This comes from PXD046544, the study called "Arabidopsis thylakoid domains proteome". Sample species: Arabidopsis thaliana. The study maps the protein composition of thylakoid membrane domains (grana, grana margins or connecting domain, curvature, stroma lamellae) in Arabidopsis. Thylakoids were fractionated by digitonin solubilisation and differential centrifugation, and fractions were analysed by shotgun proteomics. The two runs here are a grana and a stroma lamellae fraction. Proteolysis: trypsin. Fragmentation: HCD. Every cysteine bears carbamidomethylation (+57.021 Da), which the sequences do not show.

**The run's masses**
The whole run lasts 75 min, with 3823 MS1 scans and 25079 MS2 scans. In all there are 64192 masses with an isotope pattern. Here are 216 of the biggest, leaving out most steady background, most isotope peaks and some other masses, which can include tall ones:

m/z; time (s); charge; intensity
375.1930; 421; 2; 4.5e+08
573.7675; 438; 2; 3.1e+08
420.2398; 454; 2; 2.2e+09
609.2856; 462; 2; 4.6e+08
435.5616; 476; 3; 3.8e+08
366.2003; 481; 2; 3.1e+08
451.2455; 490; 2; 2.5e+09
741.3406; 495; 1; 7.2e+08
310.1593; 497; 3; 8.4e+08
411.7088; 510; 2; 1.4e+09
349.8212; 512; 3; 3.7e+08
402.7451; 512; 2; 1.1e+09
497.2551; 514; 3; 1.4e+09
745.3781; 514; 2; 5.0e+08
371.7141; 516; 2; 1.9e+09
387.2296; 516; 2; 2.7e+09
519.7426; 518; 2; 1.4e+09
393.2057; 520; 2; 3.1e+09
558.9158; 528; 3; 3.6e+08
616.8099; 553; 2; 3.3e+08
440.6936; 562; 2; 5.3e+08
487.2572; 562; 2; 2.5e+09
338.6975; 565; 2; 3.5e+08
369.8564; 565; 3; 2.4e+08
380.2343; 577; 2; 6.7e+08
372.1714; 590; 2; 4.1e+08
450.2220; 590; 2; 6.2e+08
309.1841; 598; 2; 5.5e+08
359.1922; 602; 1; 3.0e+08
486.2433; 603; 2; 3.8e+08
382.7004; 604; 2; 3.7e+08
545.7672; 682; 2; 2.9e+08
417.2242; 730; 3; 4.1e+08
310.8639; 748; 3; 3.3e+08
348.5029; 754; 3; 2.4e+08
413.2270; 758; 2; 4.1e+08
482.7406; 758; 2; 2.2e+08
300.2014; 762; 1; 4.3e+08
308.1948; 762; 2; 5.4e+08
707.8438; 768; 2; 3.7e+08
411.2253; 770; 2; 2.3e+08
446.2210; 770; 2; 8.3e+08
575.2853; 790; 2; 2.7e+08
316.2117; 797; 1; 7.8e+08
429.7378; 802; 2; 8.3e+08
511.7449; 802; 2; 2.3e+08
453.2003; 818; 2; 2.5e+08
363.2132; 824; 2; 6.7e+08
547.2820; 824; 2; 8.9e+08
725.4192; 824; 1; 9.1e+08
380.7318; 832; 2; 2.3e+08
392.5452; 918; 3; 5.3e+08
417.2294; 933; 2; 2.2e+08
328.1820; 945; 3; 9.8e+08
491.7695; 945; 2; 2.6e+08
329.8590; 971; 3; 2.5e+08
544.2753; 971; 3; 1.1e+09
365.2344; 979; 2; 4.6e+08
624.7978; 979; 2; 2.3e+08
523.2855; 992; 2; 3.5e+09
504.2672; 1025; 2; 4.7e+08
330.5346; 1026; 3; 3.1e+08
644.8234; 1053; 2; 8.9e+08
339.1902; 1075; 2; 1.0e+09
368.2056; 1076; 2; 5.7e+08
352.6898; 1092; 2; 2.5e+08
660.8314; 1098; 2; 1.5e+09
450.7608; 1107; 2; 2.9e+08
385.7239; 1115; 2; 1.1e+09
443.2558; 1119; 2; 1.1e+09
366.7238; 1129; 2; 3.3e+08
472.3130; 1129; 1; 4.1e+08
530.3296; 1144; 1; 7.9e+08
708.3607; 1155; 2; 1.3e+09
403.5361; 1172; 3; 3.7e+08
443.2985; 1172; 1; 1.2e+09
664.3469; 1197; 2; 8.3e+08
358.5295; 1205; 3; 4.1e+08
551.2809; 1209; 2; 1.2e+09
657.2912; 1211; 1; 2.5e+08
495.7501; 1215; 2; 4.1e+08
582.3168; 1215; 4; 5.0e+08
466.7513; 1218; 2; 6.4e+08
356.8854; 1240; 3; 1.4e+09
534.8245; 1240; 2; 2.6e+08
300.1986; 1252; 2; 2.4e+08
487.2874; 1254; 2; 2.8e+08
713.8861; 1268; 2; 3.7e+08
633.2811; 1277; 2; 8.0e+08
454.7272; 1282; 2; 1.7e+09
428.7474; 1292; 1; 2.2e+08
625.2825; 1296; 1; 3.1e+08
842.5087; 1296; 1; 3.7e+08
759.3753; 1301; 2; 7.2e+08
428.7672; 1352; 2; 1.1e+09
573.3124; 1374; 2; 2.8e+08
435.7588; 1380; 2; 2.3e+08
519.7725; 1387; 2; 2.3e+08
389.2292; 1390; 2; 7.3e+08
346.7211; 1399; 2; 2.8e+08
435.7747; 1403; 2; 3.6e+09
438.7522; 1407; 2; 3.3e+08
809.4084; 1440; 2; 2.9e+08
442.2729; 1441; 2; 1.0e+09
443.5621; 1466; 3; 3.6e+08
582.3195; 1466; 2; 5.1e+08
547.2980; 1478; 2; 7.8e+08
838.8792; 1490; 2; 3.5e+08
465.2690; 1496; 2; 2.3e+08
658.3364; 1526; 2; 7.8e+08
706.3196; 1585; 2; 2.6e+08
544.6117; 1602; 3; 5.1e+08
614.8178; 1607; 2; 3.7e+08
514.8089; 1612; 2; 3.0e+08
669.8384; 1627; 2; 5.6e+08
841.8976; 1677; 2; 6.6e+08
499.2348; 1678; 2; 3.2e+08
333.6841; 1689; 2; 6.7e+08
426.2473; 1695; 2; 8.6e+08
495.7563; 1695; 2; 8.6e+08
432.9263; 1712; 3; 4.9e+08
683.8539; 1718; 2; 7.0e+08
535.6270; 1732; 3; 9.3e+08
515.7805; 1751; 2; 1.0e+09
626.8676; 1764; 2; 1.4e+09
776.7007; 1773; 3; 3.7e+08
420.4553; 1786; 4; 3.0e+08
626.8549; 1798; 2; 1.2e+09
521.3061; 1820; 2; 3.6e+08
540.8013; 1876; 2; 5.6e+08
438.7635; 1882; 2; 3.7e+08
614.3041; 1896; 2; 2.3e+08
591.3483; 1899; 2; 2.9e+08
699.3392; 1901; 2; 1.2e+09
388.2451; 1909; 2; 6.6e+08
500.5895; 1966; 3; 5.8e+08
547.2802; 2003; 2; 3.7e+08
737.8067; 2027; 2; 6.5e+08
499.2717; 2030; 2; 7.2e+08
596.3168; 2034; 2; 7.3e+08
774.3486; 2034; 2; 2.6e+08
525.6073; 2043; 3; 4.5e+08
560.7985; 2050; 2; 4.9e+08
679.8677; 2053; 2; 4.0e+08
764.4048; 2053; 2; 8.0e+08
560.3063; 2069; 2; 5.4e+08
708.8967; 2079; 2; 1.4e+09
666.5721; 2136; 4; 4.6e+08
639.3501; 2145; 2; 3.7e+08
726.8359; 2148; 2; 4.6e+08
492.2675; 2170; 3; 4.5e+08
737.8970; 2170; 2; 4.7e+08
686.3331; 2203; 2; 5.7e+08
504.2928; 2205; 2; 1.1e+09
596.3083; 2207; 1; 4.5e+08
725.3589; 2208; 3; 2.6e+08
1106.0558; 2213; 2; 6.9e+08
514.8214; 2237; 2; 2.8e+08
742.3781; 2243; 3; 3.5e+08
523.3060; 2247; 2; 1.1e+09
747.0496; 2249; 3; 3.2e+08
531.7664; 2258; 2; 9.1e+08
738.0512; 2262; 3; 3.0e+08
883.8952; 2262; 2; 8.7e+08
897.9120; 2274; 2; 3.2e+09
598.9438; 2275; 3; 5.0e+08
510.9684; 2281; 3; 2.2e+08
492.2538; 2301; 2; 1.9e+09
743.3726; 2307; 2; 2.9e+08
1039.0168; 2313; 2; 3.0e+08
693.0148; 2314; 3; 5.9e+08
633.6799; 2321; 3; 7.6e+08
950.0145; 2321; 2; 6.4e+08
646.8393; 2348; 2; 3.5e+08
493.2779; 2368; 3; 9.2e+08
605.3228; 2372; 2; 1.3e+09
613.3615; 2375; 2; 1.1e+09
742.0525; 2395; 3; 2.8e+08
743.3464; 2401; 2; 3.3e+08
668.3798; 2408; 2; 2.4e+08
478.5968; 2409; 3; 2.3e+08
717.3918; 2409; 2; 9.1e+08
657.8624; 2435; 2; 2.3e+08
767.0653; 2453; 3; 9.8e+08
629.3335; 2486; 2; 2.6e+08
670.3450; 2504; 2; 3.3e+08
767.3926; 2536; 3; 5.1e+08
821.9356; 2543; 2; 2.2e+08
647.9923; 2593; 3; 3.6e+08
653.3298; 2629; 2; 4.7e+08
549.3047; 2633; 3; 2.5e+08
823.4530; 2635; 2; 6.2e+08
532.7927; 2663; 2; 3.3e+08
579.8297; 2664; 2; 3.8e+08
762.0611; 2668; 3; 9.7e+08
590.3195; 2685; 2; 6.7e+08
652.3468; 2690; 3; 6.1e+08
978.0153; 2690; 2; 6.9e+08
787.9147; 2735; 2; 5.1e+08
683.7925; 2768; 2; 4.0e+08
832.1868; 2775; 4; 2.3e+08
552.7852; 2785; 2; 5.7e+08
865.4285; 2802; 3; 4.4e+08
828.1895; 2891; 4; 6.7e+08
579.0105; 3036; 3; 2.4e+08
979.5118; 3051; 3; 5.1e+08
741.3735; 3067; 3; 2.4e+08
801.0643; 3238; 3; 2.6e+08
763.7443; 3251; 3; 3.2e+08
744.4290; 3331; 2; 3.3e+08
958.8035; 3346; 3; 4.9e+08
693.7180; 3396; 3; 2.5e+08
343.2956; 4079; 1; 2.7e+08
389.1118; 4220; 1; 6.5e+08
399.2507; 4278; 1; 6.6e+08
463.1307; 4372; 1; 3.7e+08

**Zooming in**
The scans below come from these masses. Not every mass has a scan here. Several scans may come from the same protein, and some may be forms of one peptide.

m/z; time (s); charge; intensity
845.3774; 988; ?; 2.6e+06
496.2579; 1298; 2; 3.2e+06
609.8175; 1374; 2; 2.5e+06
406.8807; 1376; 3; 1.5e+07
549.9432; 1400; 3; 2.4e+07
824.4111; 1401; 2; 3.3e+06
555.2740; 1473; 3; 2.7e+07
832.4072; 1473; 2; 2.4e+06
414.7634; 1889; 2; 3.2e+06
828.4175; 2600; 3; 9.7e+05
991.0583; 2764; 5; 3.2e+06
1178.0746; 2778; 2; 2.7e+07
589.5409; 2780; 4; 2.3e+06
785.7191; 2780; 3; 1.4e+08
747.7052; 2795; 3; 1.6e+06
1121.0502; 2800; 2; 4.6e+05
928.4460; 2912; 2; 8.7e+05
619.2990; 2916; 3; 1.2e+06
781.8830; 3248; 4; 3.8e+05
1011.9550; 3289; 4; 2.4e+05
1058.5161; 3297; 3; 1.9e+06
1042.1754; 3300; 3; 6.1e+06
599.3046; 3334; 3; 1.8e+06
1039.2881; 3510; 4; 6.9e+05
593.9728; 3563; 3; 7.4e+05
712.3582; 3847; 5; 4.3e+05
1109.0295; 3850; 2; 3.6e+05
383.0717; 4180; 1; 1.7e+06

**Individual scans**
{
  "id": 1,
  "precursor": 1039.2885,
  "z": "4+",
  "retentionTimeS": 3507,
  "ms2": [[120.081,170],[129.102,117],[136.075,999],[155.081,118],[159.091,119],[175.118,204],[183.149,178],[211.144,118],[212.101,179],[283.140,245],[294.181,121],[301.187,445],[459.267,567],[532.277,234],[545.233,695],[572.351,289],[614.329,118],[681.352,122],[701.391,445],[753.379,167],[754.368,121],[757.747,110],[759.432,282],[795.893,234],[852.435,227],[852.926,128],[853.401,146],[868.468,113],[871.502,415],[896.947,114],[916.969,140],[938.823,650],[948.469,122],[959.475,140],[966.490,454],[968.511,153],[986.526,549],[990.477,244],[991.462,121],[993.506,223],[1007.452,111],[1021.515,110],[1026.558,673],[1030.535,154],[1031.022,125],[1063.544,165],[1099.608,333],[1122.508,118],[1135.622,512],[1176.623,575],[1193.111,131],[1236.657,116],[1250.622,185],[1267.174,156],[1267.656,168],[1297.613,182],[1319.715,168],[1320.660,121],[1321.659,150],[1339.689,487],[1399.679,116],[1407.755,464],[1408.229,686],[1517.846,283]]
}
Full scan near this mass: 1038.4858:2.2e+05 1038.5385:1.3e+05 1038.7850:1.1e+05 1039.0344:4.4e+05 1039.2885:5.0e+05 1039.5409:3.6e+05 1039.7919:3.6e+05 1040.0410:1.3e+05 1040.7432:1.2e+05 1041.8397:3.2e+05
Assignment: IGGGPLGEGLDPLYPGGAFDPLNLAEDPEAFSELKVKELK with an M+1 precursor 0.50
Source protein: Chlorophyll a-b binding protein 2.4, chloroplastic (LHCB2.4, Q9XF87) (or a close relative), if the peptide is right
Peaks accounted for:
136.075: imm. Y
545.233: int(PGGAFD)
938.823: y26+++
1176.623: b13+
1135.622: y20++
1339.689: b14+
1407.755: y26++
966.490: b11+
1517.846: y13+
759.432: y13++
283.140: int(PGGA)
212.101: int(GGP)
120.081: imm. F
1063.544: b12+
1030.535: y18++
1321.659: b14-H2O+
916.969: y16++
1193.111: y21++
681.352: b8+
948.469: b11-H2O+
129.102: y1-H2O+
868.468: y23+++

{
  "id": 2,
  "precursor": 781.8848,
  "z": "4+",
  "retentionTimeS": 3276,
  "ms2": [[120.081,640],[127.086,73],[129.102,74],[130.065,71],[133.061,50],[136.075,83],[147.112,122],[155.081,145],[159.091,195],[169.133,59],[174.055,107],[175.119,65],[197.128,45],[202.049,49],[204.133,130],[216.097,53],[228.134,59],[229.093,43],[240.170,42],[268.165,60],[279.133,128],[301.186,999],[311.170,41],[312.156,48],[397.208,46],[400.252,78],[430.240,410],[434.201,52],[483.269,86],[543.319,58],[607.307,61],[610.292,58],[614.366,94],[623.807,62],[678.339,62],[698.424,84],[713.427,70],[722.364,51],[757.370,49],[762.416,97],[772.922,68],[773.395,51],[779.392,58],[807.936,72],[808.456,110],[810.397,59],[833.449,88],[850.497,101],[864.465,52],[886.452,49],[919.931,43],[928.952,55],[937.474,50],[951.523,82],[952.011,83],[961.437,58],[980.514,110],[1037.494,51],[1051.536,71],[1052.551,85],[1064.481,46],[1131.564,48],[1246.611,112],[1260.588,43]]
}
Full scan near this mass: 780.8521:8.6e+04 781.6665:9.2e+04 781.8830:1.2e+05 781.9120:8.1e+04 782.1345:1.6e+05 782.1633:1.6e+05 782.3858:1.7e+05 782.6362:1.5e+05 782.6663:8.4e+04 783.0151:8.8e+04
Assignment: GPIEN[Ammonia-loss]LFDHIADPVANNAWAYATNFVPGK 0.15 / GPIENLFDHIADPVAN[Ammonia-loss]NAWAYATNFVPGK 0.10 / GPIENLFDHIADPVANN[Ammonia-loss]AWAYATNFVPGK 0.10
Same sequence; the site is what is uncertain.
Source protein: Chlorophyll a-b binding protein 2.4, chloroplastic (LHCB2.4, Q9XF87), if the peptide is right
Peaks accounted for (top candidate):
301.186: y3+
120.081: imm. F
159.091: imm. W
155.081: b2+
204.133: y2+
147.112: y1+
762.416: y7+
833.449: y8+
136.075: imm. Y
400.252: y4+
129.102: y1-H2O+
127.086: a2+
607.307: b6+
268.165: b3+
169.133: int(PV-CO)
216.097: int(TN)
434.201: int(ATNF)
312.156: int(DPV)
397.208: b4+
197.128: int(PV)
229.093: int(NN)
240.170: a3+

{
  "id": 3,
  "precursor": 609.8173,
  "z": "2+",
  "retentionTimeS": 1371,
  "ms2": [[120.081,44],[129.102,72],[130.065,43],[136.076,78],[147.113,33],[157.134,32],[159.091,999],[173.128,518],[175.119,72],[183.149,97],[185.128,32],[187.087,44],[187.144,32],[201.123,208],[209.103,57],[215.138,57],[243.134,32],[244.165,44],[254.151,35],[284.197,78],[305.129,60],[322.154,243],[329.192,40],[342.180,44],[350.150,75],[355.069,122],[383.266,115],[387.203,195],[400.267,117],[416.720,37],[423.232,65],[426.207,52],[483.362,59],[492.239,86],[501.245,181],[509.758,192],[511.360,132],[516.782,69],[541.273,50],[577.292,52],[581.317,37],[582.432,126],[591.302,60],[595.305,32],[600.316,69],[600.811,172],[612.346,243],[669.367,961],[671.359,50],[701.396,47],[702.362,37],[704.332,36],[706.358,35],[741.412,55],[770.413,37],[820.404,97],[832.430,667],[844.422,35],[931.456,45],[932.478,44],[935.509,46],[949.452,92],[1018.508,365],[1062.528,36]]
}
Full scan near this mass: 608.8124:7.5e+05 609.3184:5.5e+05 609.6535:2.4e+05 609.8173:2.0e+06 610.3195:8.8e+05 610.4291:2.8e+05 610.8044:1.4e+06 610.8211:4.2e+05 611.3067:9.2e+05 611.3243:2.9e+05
Assignment: SIWYGPDRPK 0.99
Source protein: Chlorophyll a-b binding protein 2.4, chloroplastic (LHCB2.4, Q9XF87) (or a close relative)
Peaks accounted for:
159.091: imm. W
669.367: y6+
832.430: y7+
173.128: a2+
1018.508: y8+
612.346: y5+
322.154: int(WY-CO)
201.123: b2+
387.203: b3+
509.758: y8++
501.245: y8-NH3++
600.811: precursor-H2O++
400.267: y3+
136.076: imm. Y
350.150: int(WY)
129.102: y1-H2O+
426.207: int(GPDR)
244.165: y2+
416.720: y7++
147.113: y1+

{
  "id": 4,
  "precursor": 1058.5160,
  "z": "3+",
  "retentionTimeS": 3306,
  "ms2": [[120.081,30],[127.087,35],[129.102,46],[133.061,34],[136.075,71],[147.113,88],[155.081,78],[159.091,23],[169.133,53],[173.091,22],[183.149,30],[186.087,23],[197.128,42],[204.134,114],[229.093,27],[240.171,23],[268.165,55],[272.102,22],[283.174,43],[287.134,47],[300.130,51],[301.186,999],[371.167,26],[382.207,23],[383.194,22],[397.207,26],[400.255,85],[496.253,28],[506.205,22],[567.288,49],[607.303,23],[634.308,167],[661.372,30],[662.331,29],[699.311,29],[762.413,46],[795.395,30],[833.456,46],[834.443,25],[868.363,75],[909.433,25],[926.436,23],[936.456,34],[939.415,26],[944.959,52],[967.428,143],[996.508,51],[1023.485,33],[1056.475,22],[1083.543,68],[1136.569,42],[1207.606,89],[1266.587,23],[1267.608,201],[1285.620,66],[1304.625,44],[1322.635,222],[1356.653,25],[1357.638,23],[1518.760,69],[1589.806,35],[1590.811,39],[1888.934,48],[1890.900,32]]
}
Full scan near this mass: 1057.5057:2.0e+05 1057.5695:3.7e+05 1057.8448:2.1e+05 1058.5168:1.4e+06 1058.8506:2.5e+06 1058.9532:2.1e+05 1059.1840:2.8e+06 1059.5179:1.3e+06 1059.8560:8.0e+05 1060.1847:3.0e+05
Assignment: GPIENLFDHIADPVANNAW[Dioxidation]AYATNFVPGK 0.85
Source protein: Chlorophyll a-b binding protein 2.4, chloroplastic (LHCB2.4, Q9XF87)
Peaks accounted for:
301.186: y3+
1322.635: b12+
1267.608: y11-H2O+
634.308: y11-H2O++
204.134: y2+
1207.606: b11+
147.113: y1+
400.255: y4+
155.081: b2+
136.075: imm. Y
1518.760: b14+
1285.620: y11+
268.165: b3+
169.133: int(PV-CO)
944.959: b18++
996.508: y9+
300.130: int(ANN)
567.288: int(PVANNA)
1888.934: b18+
287.134: int(ATN)
833.456: y8+
762.413: y7+
129.102: y1-H2O+
1304.625: b12-H2O+
283.174: y3-H2O+
197.128: int(PV)
1136.569: b10+
1590.811: b15+ 13C
127.087: a2+
1589.806: b15+
936.456: b18-NH3++
1023.485: b9+
120.081: imm. F
795.395: b15++
661.372: y6+
496.253: int(PVANN)
229.093: int(NN)
371.167: int(ANNA)
397.207: b4+
909.433: b17++
1356.653: y12+
159.091: imm. W
1266.587: y23-H2O++
186.087: int(AN)
382.207: int(PVAN)
240.171: a3+
607.303: b6-NH3+
173.091: int(AT)
383.194: int(ADPV)

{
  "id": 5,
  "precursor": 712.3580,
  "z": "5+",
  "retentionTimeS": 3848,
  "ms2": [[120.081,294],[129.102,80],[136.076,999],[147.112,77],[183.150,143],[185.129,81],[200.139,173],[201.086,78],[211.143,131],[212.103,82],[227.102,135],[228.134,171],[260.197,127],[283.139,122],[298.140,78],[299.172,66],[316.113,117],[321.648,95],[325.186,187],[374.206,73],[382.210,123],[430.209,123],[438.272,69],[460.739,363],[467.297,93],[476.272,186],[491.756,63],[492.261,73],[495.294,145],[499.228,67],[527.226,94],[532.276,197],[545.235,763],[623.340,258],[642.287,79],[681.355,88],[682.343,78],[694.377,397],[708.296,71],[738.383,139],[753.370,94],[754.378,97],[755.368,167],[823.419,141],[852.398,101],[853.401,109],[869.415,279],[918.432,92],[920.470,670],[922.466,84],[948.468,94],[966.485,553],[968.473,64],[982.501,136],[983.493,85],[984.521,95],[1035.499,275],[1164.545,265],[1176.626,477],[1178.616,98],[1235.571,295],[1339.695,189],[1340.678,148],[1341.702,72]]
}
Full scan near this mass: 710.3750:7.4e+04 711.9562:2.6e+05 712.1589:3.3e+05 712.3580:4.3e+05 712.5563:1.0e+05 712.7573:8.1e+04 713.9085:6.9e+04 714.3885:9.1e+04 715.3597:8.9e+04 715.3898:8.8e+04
Assignment: IGGGPLGEGLDPLYPGGAFDPLNLAEDPEAFSELK with an M+2 precursor 0.98
Source protein: Chlorophyll a-b binding protein 2.4, chloroplastic (LHCB2.4, Q9XF87) (or a close relative)
Peaks accounted for:
136.076: imm. Y
545.235: int(PGGAFD)
920.470: y8+
966.485: b11+
1176.626: b13+
694.377: y6+
460.739: y8++
1235.571: y11+
120.081: imm. F
1035.499: y9+
1164.545: y10+
623.340: y5+
1339.695: b14+
325.186: int(PLN)
476.272: y4+
200.139: a3+
228.134: b3+
495.294: b6+
183.150: int(PL-CO)
823.419: y7+
738.383: b9+
227.102: int(PE)
211.143: int(PL)
260.197: y2+
382.210: b5+
430.209: int(PGGAF)
283.139: int(PGGA)
316.113: int(AED)
948.468: b11-H2O+
467.297: a6+
681.355: b8+
212.103: int(GGP)
185.129: int(LA)
129.102: y1-H2O+
201.086: int(AE)
298.140: int(PEA)
147.112: y1+
374.206: int(PLY)
438.272: int(PLNL)
299.172: int(NLA)

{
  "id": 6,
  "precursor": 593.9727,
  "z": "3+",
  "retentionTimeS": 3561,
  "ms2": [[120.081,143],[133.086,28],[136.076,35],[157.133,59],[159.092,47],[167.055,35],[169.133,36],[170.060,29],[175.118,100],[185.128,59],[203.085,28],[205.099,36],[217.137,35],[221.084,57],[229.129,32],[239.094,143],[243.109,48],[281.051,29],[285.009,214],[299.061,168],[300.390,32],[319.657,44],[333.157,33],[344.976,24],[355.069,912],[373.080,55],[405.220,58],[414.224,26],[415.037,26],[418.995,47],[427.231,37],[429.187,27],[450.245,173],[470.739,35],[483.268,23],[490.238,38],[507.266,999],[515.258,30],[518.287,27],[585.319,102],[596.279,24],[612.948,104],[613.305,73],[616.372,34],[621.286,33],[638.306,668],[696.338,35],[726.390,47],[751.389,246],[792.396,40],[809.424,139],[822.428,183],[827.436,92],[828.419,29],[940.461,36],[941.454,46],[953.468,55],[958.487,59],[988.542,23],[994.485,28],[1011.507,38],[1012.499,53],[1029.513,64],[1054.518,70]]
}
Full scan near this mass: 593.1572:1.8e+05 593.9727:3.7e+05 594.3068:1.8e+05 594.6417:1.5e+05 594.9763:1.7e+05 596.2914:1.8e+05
Assignment: LANQWLTMALMGGFAR 0.99
Source protein: ATP synthase epsilon chain, chloroplastic (atpE, P09468)
Peaks accounted for:
507.266: y5+
638.306: y6+
751.389: y7+
822.428: y8+
450.245: y4+
120.081: imm. F
809.424: b7-H2O+
175.118: y1+
827.436: b7+
613.305: b5+
1054.518: y10+
1029.513: b9+
958.487: b8+
185.128: b2+
157.133: a2+
953.468: y9+
1012.499: b9-NH3+
243.109: int(NQ)
726.390: b6+
159.092: imm. W
941.454: b8-NH3+
319.657: y6++
1011.507: b9-H2O+
490.238: y5-NH3+
427.231: b4+
940.461: b8-H2O+
205.099: int(GF)
621.286: y6-NH3+
333.157: int(GGFA)
229.129: y2-NH3+
203.085: int(MA)
429.187: int(NQW)
596.279: b5-NH3+

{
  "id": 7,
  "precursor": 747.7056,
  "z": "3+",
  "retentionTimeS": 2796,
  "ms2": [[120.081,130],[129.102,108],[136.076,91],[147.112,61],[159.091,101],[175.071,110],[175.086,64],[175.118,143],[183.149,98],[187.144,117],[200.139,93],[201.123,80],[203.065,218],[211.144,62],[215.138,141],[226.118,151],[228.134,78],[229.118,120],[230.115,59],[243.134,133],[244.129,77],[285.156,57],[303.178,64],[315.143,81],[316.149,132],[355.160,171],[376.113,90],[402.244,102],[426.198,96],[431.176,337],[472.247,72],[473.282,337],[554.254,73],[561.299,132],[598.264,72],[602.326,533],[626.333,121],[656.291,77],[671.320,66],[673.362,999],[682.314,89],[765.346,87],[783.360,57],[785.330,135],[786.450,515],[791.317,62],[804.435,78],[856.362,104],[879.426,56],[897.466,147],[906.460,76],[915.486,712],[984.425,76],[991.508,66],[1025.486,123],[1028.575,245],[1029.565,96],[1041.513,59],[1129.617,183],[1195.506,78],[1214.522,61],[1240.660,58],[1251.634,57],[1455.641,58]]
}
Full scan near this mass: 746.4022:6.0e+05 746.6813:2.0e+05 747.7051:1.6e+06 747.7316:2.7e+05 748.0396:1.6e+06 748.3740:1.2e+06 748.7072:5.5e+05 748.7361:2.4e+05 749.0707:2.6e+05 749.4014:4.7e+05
Assignment: SDIDPQEAQQTLEIAEANLR 0.99
Source protein: ATP synthase epsilon chain, chloroplastic (atpE, P09468)
Peaks accounted for:
673.362: y6+
915.486: y8+
602.326: y5+
786.450: y7+
473.282: y4+
431.176: b4+
1028.575: y9+
203.065: b2+
1129.617: y10+
355.160: int(PQE)
226.118: int(PQ)
897.466: y8-H2O+
175.118: y1+
215.138: int(TL)
785.330: b7+
243.134: int(LE)
316.149: b3+
229.118: int(DI)
187.144: int(TL-CO)
175.071: a2+
856.362: b8+
402.244: y3+
426.198: int(PQEA)
200.139: int(NL-CO)
682.314: int(PQEAQQ)
201.123: int(DI-CO)
1195.506: b11-H2O+
228.134: int(NL)
656.291: b6+
984.425: b9+
554.254: int(PQEAQ)
230.115: int(QT)
1455.641: b13+
1240.660: y11-NH3+

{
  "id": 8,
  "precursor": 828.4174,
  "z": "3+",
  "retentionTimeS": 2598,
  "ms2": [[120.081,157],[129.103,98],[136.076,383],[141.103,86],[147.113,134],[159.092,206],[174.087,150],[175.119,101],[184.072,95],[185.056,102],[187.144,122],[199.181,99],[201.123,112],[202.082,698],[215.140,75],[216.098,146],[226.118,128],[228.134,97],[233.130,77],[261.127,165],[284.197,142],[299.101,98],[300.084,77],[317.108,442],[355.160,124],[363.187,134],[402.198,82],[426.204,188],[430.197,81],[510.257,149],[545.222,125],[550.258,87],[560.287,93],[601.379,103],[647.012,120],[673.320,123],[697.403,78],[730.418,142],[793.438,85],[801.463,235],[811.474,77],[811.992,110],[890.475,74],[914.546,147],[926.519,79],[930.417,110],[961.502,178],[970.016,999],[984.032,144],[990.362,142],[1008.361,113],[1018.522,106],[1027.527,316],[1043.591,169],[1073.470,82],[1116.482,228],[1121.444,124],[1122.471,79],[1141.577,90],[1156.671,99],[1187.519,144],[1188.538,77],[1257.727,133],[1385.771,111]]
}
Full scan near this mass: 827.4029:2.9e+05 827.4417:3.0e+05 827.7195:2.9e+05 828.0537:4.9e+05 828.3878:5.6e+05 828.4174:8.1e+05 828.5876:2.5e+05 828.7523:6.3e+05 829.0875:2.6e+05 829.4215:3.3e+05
Assignment: NSDIDPQEAQQTLEIAEANLRK 0.99
Source protein: ATP synthase epsilon chain, chloroplastic (atpE, P09468)
Peaks accounted for:
970.016: y17++
202.082: b2+
317.108: b3+
1027.527: y18++
801.463: y7+
961.502: y17-NH3++
1043.591: y9+
174.087: a2+
914.546: y8+
730.418: y6+
147.113: y1+
1257.727: y11+
226.118: int(PQ)
545.222: b5+
355.160: int(PQE)
187.144: int(TL-CO)
1385.771: y12+
1018.522: y18-H2O++
601.379: y5+
185.056: b2-NH3+
1156.671: y10+
129.103: y1-H2O+
299.101: b3-H2O+
228.134: int(NL)
184.072: b2-H2O+
1141.577: y20++
402.198: a4+
430.197: b4+
300.084: b3-NH3+
215.140: int(TL)

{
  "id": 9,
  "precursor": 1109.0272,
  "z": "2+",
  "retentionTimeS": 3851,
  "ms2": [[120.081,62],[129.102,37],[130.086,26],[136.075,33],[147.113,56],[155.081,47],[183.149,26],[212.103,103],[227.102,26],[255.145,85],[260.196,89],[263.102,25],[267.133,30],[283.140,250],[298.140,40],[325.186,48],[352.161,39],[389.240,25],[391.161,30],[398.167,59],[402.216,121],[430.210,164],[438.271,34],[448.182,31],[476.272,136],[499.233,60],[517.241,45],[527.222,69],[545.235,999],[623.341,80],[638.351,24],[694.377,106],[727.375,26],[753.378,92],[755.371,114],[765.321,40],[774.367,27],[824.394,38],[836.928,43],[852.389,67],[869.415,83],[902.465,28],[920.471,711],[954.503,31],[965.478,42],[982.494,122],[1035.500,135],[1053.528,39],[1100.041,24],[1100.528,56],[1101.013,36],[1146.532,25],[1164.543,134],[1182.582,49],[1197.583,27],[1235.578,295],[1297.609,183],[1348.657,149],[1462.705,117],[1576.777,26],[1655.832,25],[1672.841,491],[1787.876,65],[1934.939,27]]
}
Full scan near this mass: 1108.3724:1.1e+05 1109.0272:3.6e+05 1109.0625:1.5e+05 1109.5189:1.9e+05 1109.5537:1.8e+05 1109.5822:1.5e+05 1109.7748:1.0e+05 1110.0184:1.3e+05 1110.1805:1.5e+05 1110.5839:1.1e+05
Assignment: PGGAFDPLNLAEDPEAFSELK 0.90
Source protein: Chlorophyll a-b binding protein 2.4, chloroplastic (LHCB2.4, Q9XF87) (or a close relative)
Peaks accounted for:
545.235: b6+
920.471: y8+
1672.841: y15+
1235.578: y11+
283.140: b4+
1297.609: b13+
430.210: b5+
1348.657: y12+
476.272: y4+
1035.500: y9+
1164.543: y10+
982.494: b10+
402.216: a5+
1462.705: y13+
755.371: b8+
694.377: y6+
212.103: b3+
260.196: y2+
255.145: a4+
869.415: b9+
623.341: y5+
527.222: b6-H2O+
852.389: b9-NH3+
1787.876: y16+
120.081: imm. F
147.113: y1+
1100.528: precursor-NH3++
1182.582: b12+
325.186: int(PLN)
155.081: b2+
517.241: a6+
836.928: y15++
965.478: b10-NH3+
298.140: int(PEA)
1053.528: b11+
129.102: y1-H2O+
438.271: int(PLNL)
954.503: a10+
391.161: int(GAFD)
902.465: y8-H2O+
1934.939: y17+
130.086: y1-NH3+
727.375: a8+
227.102: int(PE)
1146.532: y10-H2O+
389.240: y3+
263.102: int(FD)
1100.041: precursor-H2O++
638.351: int(PLNLAE)

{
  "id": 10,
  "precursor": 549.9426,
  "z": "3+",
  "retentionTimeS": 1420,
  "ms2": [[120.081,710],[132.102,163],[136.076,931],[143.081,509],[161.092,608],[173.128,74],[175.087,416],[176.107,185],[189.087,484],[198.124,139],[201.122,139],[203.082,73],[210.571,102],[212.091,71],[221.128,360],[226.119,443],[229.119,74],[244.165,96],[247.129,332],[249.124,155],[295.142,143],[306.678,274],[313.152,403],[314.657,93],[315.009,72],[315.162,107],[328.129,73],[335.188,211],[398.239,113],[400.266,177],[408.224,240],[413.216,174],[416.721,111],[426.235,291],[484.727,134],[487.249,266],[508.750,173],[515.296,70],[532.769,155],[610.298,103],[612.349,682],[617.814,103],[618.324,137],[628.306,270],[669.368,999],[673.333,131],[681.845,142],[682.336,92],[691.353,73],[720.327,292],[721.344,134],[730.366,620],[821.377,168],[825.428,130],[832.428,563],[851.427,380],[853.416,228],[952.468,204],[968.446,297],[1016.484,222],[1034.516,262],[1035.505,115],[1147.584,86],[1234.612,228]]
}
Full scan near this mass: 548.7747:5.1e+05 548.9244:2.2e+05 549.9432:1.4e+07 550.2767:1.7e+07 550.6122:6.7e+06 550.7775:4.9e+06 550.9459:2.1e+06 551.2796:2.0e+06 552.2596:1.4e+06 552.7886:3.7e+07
Relative to scan 3, this peptide measures about 429.19 Da heavier. The peaks in common include scan 3's y2+, y3+, y5+, y6+, y7+ and y7++.
Assignment: STPQSIW[Oxidation]YGPDRPK 0.90
Source protein: Chlorophyll a-b binding protein 2.4, chloroplastic (LHCB2.4, Q9XF87) (or a close relative)
Peaks accounted for:
669.368: y6+
136.076: imm. Y
612.349: y5+
730.366: y12++
161.092: a2+
832.428: y7+
189.087: b2+
226.119: int(PQ)
313.152: int(PQS)
426.235: int(PQSI)
306.678: y5++
628.306: int(PQSIW[Oxidation])
487.249: y12+++
1034.516: y8+
1234.612: y10+
1016.484: y8-H2O+
335.188: y6++
400.266: y3+
508.750: y8-H2O++
295.142: int(PQS-H2O)
681.845: y11++
201.122: int(SI)
198.124: int(PQ-CO)
673.333: y11-NH3++
416.721: y7++
617.814: y10++
244.165: y2+
1147.584: y9+
173.128: int(SI-CO)
515.296: y4+

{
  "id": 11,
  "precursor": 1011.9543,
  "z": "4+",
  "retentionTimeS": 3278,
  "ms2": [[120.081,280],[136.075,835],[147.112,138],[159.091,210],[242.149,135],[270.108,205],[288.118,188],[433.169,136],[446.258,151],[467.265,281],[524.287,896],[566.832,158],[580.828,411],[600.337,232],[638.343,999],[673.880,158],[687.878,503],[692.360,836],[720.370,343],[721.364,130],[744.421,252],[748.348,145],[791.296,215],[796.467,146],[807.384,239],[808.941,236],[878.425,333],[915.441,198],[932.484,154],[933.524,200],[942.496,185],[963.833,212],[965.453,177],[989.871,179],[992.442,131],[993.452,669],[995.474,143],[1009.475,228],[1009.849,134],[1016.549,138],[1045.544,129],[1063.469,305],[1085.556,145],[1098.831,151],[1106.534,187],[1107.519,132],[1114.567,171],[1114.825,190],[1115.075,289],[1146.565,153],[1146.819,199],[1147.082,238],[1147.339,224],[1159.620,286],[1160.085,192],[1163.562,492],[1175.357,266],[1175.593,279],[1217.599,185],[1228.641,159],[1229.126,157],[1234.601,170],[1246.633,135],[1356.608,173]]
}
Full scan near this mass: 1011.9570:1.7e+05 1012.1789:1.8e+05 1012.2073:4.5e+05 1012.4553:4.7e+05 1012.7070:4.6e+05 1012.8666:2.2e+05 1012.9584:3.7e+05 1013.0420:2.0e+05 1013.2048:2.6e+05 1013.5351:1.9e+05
Assignment: YLGPFSENTPSYLTGEYPGDYGWDTAGLS[Formyl]ADPETFAK 0.40
Source protein: Chlorophyll a-b binding protein 2.4, chloroplastic (LHCB2.4, Q9XF87) (or a close relative), if the peptide is right
Peaks accounted for:
692.360: y6+
136.075: imm. Y
993.452: y9+
1163.562: y11+
878.425: y8+
1063.469: y20++
120.081: imm. F
807.384: y7+
1009.475: b9+
159.091: imm. W
270.108: int(PGD)
288.118: int(TGE)
1356.608: b12+
1234.601: y12+
147.112: y1+
433.169: int(YPGD)
242.149: int(AGL)
992.442: b9-NH3+

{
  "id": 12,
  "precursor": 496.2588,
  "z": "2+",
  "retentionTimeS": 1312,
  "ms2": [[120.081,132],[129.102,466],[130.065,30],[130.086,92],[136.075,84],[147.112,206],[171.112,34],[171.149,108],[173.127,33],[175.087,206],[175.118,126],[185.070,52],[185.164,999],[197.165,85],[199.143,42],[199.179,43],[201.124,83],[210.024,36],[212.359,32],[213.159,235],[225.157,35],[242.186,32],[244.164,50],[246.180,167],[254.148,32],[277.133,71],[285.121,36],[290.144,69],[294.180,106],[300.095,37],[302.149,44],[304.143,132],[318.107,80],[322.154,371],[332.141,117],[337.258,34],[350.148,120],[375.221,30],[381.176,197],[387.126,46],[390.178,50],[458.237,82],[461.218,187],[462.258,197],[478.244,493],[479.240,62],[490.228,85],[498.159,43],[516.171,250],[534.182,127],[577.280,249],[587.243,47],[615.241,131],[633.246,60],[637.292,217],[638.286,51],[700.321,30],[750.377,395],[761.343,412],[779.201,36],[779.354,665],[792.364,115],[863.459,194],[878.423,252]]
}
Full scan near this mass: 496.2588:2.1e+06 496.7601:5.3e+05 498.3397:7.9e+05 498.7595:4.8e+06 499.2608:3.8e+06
Assignment: IVW[Oxidation]DSEVK 0.90
Source protein: ATP synthase epsilon chain, chloroplastic (atpE, P09468)
Peaks accounted for:
185.164: a2+
779.354: y6+
129.102: y1-H2O+
761.343: y6-H2O+
878.423: y7+
577.280: y5+
213.159: b2+
147.112: y1+
381.176: y6-H2O++
462.258: y4+
246.180: y2+
534.182: int(W[Oxidation]DSE)
130.086: y1-NH3+
318.107: int(W[Oxidation]D)
390.178: y6++
302.149: int(VW[Oxidation])
375.221: y3+

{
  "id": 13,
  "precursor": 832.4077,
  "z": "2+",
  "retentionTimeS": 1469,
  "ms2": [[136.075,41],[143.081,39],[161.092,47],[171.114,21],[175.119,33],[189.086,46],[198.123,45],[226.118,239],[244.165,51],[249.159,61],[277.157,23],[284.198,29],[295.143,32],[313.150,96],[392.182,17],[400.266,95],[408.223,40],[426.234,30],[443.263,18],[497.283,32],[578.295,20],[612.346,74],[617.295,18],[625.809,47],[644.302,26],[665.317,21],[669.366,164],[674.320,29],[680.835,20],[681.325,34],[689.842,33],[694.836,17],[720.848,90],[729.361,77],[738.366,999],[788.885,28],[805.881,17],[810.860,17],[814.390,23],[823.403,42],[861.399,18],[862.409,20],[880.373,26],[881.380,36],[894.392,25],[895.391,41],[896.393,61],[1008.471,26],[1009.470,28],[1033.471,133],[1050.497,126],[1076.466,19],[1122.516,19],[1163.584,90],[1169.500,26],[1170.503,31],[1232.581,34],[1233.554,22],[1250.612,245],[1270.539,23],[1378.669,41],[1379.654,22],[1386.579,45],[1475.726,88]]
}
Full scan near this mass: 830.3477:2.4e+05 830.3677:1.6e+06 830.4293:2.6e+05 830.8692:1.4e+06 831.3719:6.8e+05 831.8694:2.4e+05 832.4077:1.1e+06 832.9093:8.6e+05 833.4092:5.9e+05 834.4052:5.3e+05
Compared with scan 10, the neutral mass is about 15.99 Da heavier. Recurring here: scan 10's b2+, y2+, y3+, y5+ and y6+. Moved by the same mass, divided by the ion's charge: that scan's y8+ to 1050.497, y9+ to 1163.584, y10+ to 1250.612, y10++ to 625.809, y11++ to 689.842.
Assignment: STPQSIW[Dioxidation]YGPDRPK 0.90
Source protein: Chlorophyll a-b binding protein 2.4, chloroplastic (LHCB2.4, Q9XF87) (or a close relative)
Peaks accounted for:
738.366: y12++
1250.612: y10+
226.118: int(PQ)
669.366: y6+
1033.471: y8-NH3+
1050.497: y8+
313.150: int(PQS)
400.266: y3+
1163.584: y9+
1475.726: y12+
729.361: y12-H2O++
612.346: y5+
244.165: y2+
625.809: y10++
161.092: a2+
189.086: b2+
198.123: int(PQ-CO)
823.403: precursor-H2O++
136.075: imm. Y
1378.669: y11+
681.325: y11-NH3++
689.842: y11++
497.283: y4-H2O+
426.234: int(PQSI)
788.885: y13++
644.302: int(PQSIW[Dioxidation])
680.835: y11-H2O++
617.295: y10-NH3++

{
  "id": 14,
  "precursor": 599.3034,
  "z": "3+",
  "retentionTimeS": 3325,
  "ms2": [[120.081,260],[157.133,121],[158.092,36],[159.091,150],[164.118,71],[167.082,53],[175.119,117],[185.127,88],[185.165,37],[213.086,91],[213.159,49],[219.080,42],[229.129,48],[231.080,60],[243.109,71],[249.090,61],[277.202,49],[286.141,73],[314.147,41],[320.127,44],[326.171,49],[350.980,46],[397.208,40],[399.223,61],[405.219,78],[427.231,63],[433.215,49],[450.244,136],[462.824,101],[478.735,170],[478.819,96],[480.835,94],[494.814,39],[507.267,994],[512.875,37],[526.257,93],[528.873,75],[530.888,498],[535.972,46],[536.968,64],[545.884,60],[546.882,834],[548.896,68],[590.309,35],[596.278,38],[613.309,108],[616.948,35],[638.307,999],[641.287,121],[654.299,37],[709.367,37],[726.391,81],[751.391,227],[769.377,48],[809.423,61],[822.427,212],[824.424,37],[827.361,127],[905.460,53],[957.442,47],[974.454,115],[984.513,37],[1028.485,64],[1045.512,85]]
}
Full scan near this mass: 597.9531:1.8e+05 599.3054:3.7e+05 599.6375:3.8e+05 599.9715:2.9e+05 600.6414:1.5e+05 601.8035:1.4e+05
Compared with scan 6, this peptide measures about 15.99 Da heavier. Recurring here: scan 6's b5+, b6+, y1+, y4+, y5+, y6+, y7+ and y8+. Moved by the same mass: scan 6's b9+ to 1045.512.
Assignment: LANQWLTM[Oxidation]ALMGGFAR 0.99
Source protein: ATP synthase epsilon chain, chloroplastic (atpE, P09468)
Peaks accounted for:
638.307: y6+
507.267: y5+
120.081: imm. F
751.391: y7+
822.427: y8+
159.091: imm. W
450.244: y4+
157.133: a2+
175.119: y1+
613.309: b5+
185.127: b2+
1045.512: b9+
726.391: b6+
243.109: int(NQ)
1028.485: b9-NH3+
427.231: b4+
809.423: b7-H2O+
249.090: int(TM[Oxidation])
231.080: int(TM[Oxidation]-H2O)
905.460: y9-CH4SO+
433.215: y4-NH3+
229.129: y2-NH3+
957.442: b8-NH3+
320.127: int(TM[Oxidation]A)
219.080: int(M[Oxidation]A)
314.147: int(ANQ)
596.278: b5-NH3+
709.367: b6-NH3+
158.092: y1-NH3+

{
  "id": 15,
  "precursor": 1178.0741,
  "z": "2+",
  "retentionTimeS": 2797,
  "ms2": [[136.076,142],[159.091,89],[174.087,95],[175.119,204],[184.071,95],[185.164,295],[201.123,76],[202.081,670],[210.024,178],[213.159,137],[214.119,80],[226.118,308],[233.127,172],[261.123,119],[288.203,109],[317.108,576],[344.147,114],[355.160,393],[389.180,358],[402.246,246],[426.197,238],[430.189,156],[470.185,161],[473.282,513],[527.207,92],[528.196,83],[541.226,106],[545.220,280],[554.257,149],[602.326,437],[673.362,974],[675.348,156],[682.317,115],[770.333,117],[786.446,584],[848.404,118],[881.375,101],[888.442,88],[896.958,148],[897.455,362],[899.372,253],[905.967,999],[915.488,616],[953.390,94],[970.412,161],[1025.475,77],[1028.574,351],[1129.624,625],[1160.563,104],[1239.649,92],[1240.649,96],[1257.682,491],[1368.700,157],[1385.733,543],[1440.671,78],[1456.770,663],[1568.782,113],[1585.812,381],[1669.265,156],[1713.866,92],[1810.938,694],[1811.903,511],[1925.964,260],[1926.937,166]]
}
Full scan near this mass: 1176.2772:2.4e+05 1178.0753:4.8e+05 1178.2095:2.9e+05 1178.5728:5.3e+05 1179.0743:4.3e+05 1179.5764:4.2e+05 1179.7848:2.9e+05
Compared with scan 7, the neutral mass is about 114.04 Da heavier. Shared peaks include scan 7's y3+, y4+, y5+, y6+, y7+, y8+, y9+ and y10+. Moved by the same mass: that scan's b2+ to 317.108 (b3+ here), b3+ to 430.189 (b4+ here), b4+ to 545.220 (b5+ here), b6+ to 770.333 (b7+ here), b7+ to 899.372 (b8+ here).
Assignment: NSDIDPQEAQQTLEIAEANLR 0.99
Source protein: ATP synthase epsilon chain, chloroplastic (atpE, P09468)
Peaks accounted for:
905.967: y16++
673.362: y6+
1810.938: y16+
202.081: b2+
1456.770: y13+
1129.624: y10+
915.488: y8+
786.446: y7+
317.108: b3+
1385.733: y12+
473.282: y4+
1257.682: y11+
602.326: y5+
355.160: int(PQE)
1585.812: y14+
897.455: y16-NH3++
1028.574: y9+
226.118: int(PQ)
545.220: b5+
1925.964: y17+
899.372: b8+
402.246: y3+
426.197: int(PQEA)
175.119: y1+
470.185: int(DPQE)
970.412: b9+
1368.700: y12-NH3+
430.189: b4+
554.257: int(PQEAQ)
896.958: y16-H2O++
770.333: b7+
682.317: int(PQEAQQ)
344.147: int(DID)
1568.782: y14-NH3+
288.203: y2+
881.375: b8-H2O+
1240.649: y11-NH3+
174.087: a2+
184.071: b2-H2O+
953.390: b9-NH3+
1713.866: y15+
527.207: b5-H2O+
1239.649: y11-H2O+
528.196: b5-NH3+
1440.671: b13+

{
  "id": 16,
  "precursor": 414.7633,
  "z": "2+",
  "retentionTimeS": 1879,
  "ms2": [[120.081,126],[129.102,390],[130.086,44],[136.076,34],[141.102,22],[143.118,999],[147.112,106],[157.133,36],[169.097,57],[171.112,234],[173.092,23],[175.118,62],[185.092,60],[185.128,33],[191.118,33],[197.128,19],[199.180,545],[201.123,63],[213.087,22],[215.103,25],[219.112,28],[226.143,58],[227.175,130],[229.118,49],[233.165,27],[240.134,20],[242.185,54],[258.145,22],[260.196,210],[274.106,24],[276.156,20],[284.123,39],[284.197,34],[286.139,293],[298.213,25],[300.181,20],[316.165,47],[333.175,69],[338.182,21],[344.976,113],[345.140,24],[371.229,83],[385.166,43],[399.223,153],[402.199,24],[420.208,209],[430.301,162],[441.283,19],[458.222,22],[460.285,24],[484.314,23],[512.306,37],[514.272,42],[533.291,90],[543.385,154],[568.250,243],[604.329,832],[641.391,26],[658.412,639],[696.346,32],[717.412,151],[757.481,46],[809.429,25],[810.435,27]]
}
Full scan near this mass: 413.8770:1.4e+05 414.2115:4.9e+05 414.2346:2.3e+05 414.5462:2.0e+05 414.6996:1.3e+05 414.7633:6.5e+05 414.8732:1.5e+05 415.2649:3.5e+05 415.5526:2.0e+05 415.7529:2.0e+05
Assignment: AVDIGILK 0.99
Source protein: ATP synthase epsilon chain, chloroplastic (atpE, P09468)
Peaks accounted for:
143.118: a2+
658.412: y6+
199.180: int(IL-CO)
129.102: y1-H2O+
286.139: b3+
171.112: b2+
260.196: y2+
430.301: y4+
543.385: y5+
399.223: b4+
227.175: int(IL)
147.112: y1+
371.229: a4+
201.123: int(DI-CO)
242.185: y2-H2O+
229.118: int(DI)
757.481: y7+
130.086: y1-NH3+
284.197: int(IGI)
641.391: y6-NH3+
215.103: int(VD)
258.145: a3+

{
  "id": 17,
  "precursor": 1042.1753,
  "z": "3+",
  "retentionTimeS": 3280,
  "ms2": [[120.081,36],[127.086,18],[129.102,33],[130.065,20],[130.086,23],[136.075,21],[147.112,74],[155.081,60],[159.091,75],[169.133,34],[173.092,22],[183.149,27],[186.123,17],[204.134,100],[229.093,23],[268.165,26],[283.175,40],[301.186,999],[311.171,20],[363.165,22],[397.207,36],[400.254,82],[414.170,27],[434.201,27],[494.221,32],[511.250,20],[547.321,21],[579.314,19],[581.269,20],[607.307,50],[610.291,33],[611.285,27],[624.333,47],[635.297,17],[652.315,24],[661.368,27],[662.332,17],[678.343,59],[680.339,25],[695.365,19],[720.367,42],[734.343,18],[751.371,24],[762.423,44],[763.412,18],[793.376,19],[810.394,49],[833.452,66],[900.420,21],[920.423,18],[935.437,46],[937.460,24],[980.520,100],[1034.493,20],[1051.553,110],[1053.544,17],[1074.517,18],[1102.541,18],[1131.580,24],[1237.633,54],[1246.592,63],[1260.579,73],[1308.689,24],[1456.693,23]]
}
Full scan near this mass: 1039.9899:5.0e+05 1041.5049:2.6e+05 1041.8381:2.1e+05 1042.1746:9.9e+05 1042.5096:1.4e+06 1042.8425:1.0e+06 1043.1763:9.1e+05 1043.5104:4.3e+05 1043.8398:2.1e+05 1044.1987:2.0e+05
Assignment: not identified

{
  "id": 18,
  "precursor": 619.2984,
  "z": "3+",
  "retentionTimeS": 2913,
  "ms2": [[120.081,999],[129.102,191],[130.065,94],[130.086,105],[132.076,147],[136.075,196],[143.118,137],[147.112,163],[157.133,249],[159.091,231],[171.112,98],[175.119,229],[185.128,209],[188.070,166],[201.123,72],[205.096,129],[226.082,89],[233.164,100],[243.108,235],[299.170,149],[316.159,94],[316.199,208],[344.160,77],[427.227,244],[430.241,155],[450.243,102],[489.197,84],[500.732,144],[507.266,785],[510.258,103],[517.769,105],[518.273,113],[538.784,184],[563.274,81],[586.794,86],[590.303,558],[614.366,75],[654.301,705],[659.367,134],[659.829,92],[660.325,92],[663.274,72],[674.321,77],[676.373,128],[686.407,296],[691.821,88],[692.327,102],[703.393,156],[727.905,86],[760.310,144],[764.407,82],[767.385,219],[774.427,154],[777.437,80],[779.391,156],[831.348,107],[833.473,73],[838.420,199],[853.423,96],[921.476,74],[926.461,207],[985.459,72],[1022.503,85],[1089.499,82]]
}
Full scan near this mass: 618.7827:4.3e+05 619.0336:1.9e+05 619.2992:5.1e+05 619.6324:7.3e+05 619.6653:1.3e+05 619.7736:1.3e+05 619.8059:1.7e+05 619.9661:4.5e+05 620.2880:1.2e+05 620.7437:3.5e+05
Assignment: LNDQWLTM[Oxidation]ALM[Oxidation]GGFAR 0.90
Source protein: a variant or close relative of ATP synthase epsilon chain, chloroplastic (atpE, P09468)
Peaks accounted for:
120.081: imm. F
507.266: y5+
654.301: y6+
590.303: y6-CH4SO+
159.091: imm. W
175.119: y1+
767.385: y7+
838.420: y8+
774.427: y8-CH4SO+
450.243: y4+
853.423: b7-H2O+
1022.503: y10-CH4SO+
1089.499: b9+
985.459: y9+

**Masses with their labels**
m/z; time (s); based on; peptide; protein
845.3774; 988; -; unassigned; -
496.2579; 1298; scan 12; IVW[Oxidation]DSEVK; atpE
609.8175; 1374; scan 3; SIWYGPDRPK; LHCB2.4 (or a close relative)
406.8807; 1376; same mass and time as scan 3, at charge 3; SIWYGPDRPK; LHCB2.4 (or a close relative)
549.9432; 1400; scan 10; STPQSIW[Oxidation]YGPDRPK; LHCB2.4 (or a close relative)
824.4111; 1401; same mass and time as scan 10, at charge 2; STPQSIW[Oxidation]YGPDRPK; LHCB2.4 (or a close relative)
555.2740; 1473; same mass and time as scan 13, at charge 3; STPQSIW[Dioxidation]YGPDRPK; LHCB2.4 (or a close relative)
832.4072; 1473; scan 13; STPQSIW[Dioxidation]YGPDRPK; LHCB2.4 (or a close relative)
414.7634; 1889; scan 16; AVDIGILK; atpE
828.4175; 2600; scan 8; NSDIDPQEAQQTLEIAEANLRK; atpE
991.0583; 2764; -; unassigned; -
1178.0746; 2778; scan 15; NSDIDPQEAQQTLEIAEANLR; atpE
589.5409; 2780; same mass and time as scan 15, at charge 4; NSDIDPQEAQQTLEIAEANLR; atpE
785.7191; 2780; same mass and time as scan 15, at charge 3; NSDIDPQEAQQTLEIAEANLR; atpE
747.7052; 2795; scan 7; SDIDPQEAQQTLEIAEANLR; atpE
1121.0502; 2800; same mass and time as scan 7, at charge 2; SDIDPQEAQQTLEIAEANLR; atpE
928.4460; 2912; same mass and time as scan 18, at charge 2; LNDQWLTM[Oxidation]ALM[Oxidation]GGFAR; a variant or close relative of atpE
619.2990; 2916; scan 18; LNDQWLTM[Oxidation]ALM[Oxidation]GGFAR; a variant or close relative of atpE
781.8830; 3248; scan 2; GPIEN[Ammonia-loss]LFDHIADPVANNAWAYATNFVPGK (only a guess); LHCB2.4, if the peptide is right
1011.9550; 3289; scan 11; YLGPFSENTPSYLTGEYPGDYGWDTAGLS[Formyl]ADPETFAK (only a guess); LHCB2.4 (or a close relative), if the peptide is right
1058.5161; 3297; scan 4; GPIENLFDHIADPVANNAW[Dioxidation]AYATNFVPGK; LHCB2.4
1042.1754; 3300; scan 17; unassigned; -
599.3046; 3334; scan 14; LANQWLTM[Oxidation]ALMGGFAR; atpE
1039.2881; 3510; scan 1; IGGGPLGEGLDPLYPGGAFDPLNLAEDPEAFSELKVKELK with an M+1 precursor (uncertain); LHCB2.4 (or a close relative), if the peptide is right
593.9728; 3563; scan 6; LANQWLTMALMGGFAR; atpE
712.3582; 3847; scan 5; IGGGPLGEGLDPLYPGGAFDPLNLAEDPEAFSELK with an M+2 precursor; LHCB2.4 (or a close relative)
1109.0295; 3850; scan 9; PGGAFDPLNLAEDPEAFSELK; LHCB2.4 (or a close relative)
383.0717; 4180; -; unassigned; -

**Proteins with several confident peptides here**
- Scans 3, 4, 5, 9, 10 and 13: 5 peptides of Chlorophyll a-b binding protein 2.4, chloroplastic (LHCB2.4, Q9XF87). These scans cover residues 44-57, 177-211 and 238-266 of its 266 residues. 4 of the peptides could also come from a close relative. Scans 1, 2 and 11 may belong here too.
- Scans 6, 7, 8, 12, 14, 15, 16 and 18: 7 peptides of ATP synthase epsilon chain, chloroplastic (atpE, P09468) or of its close relatives.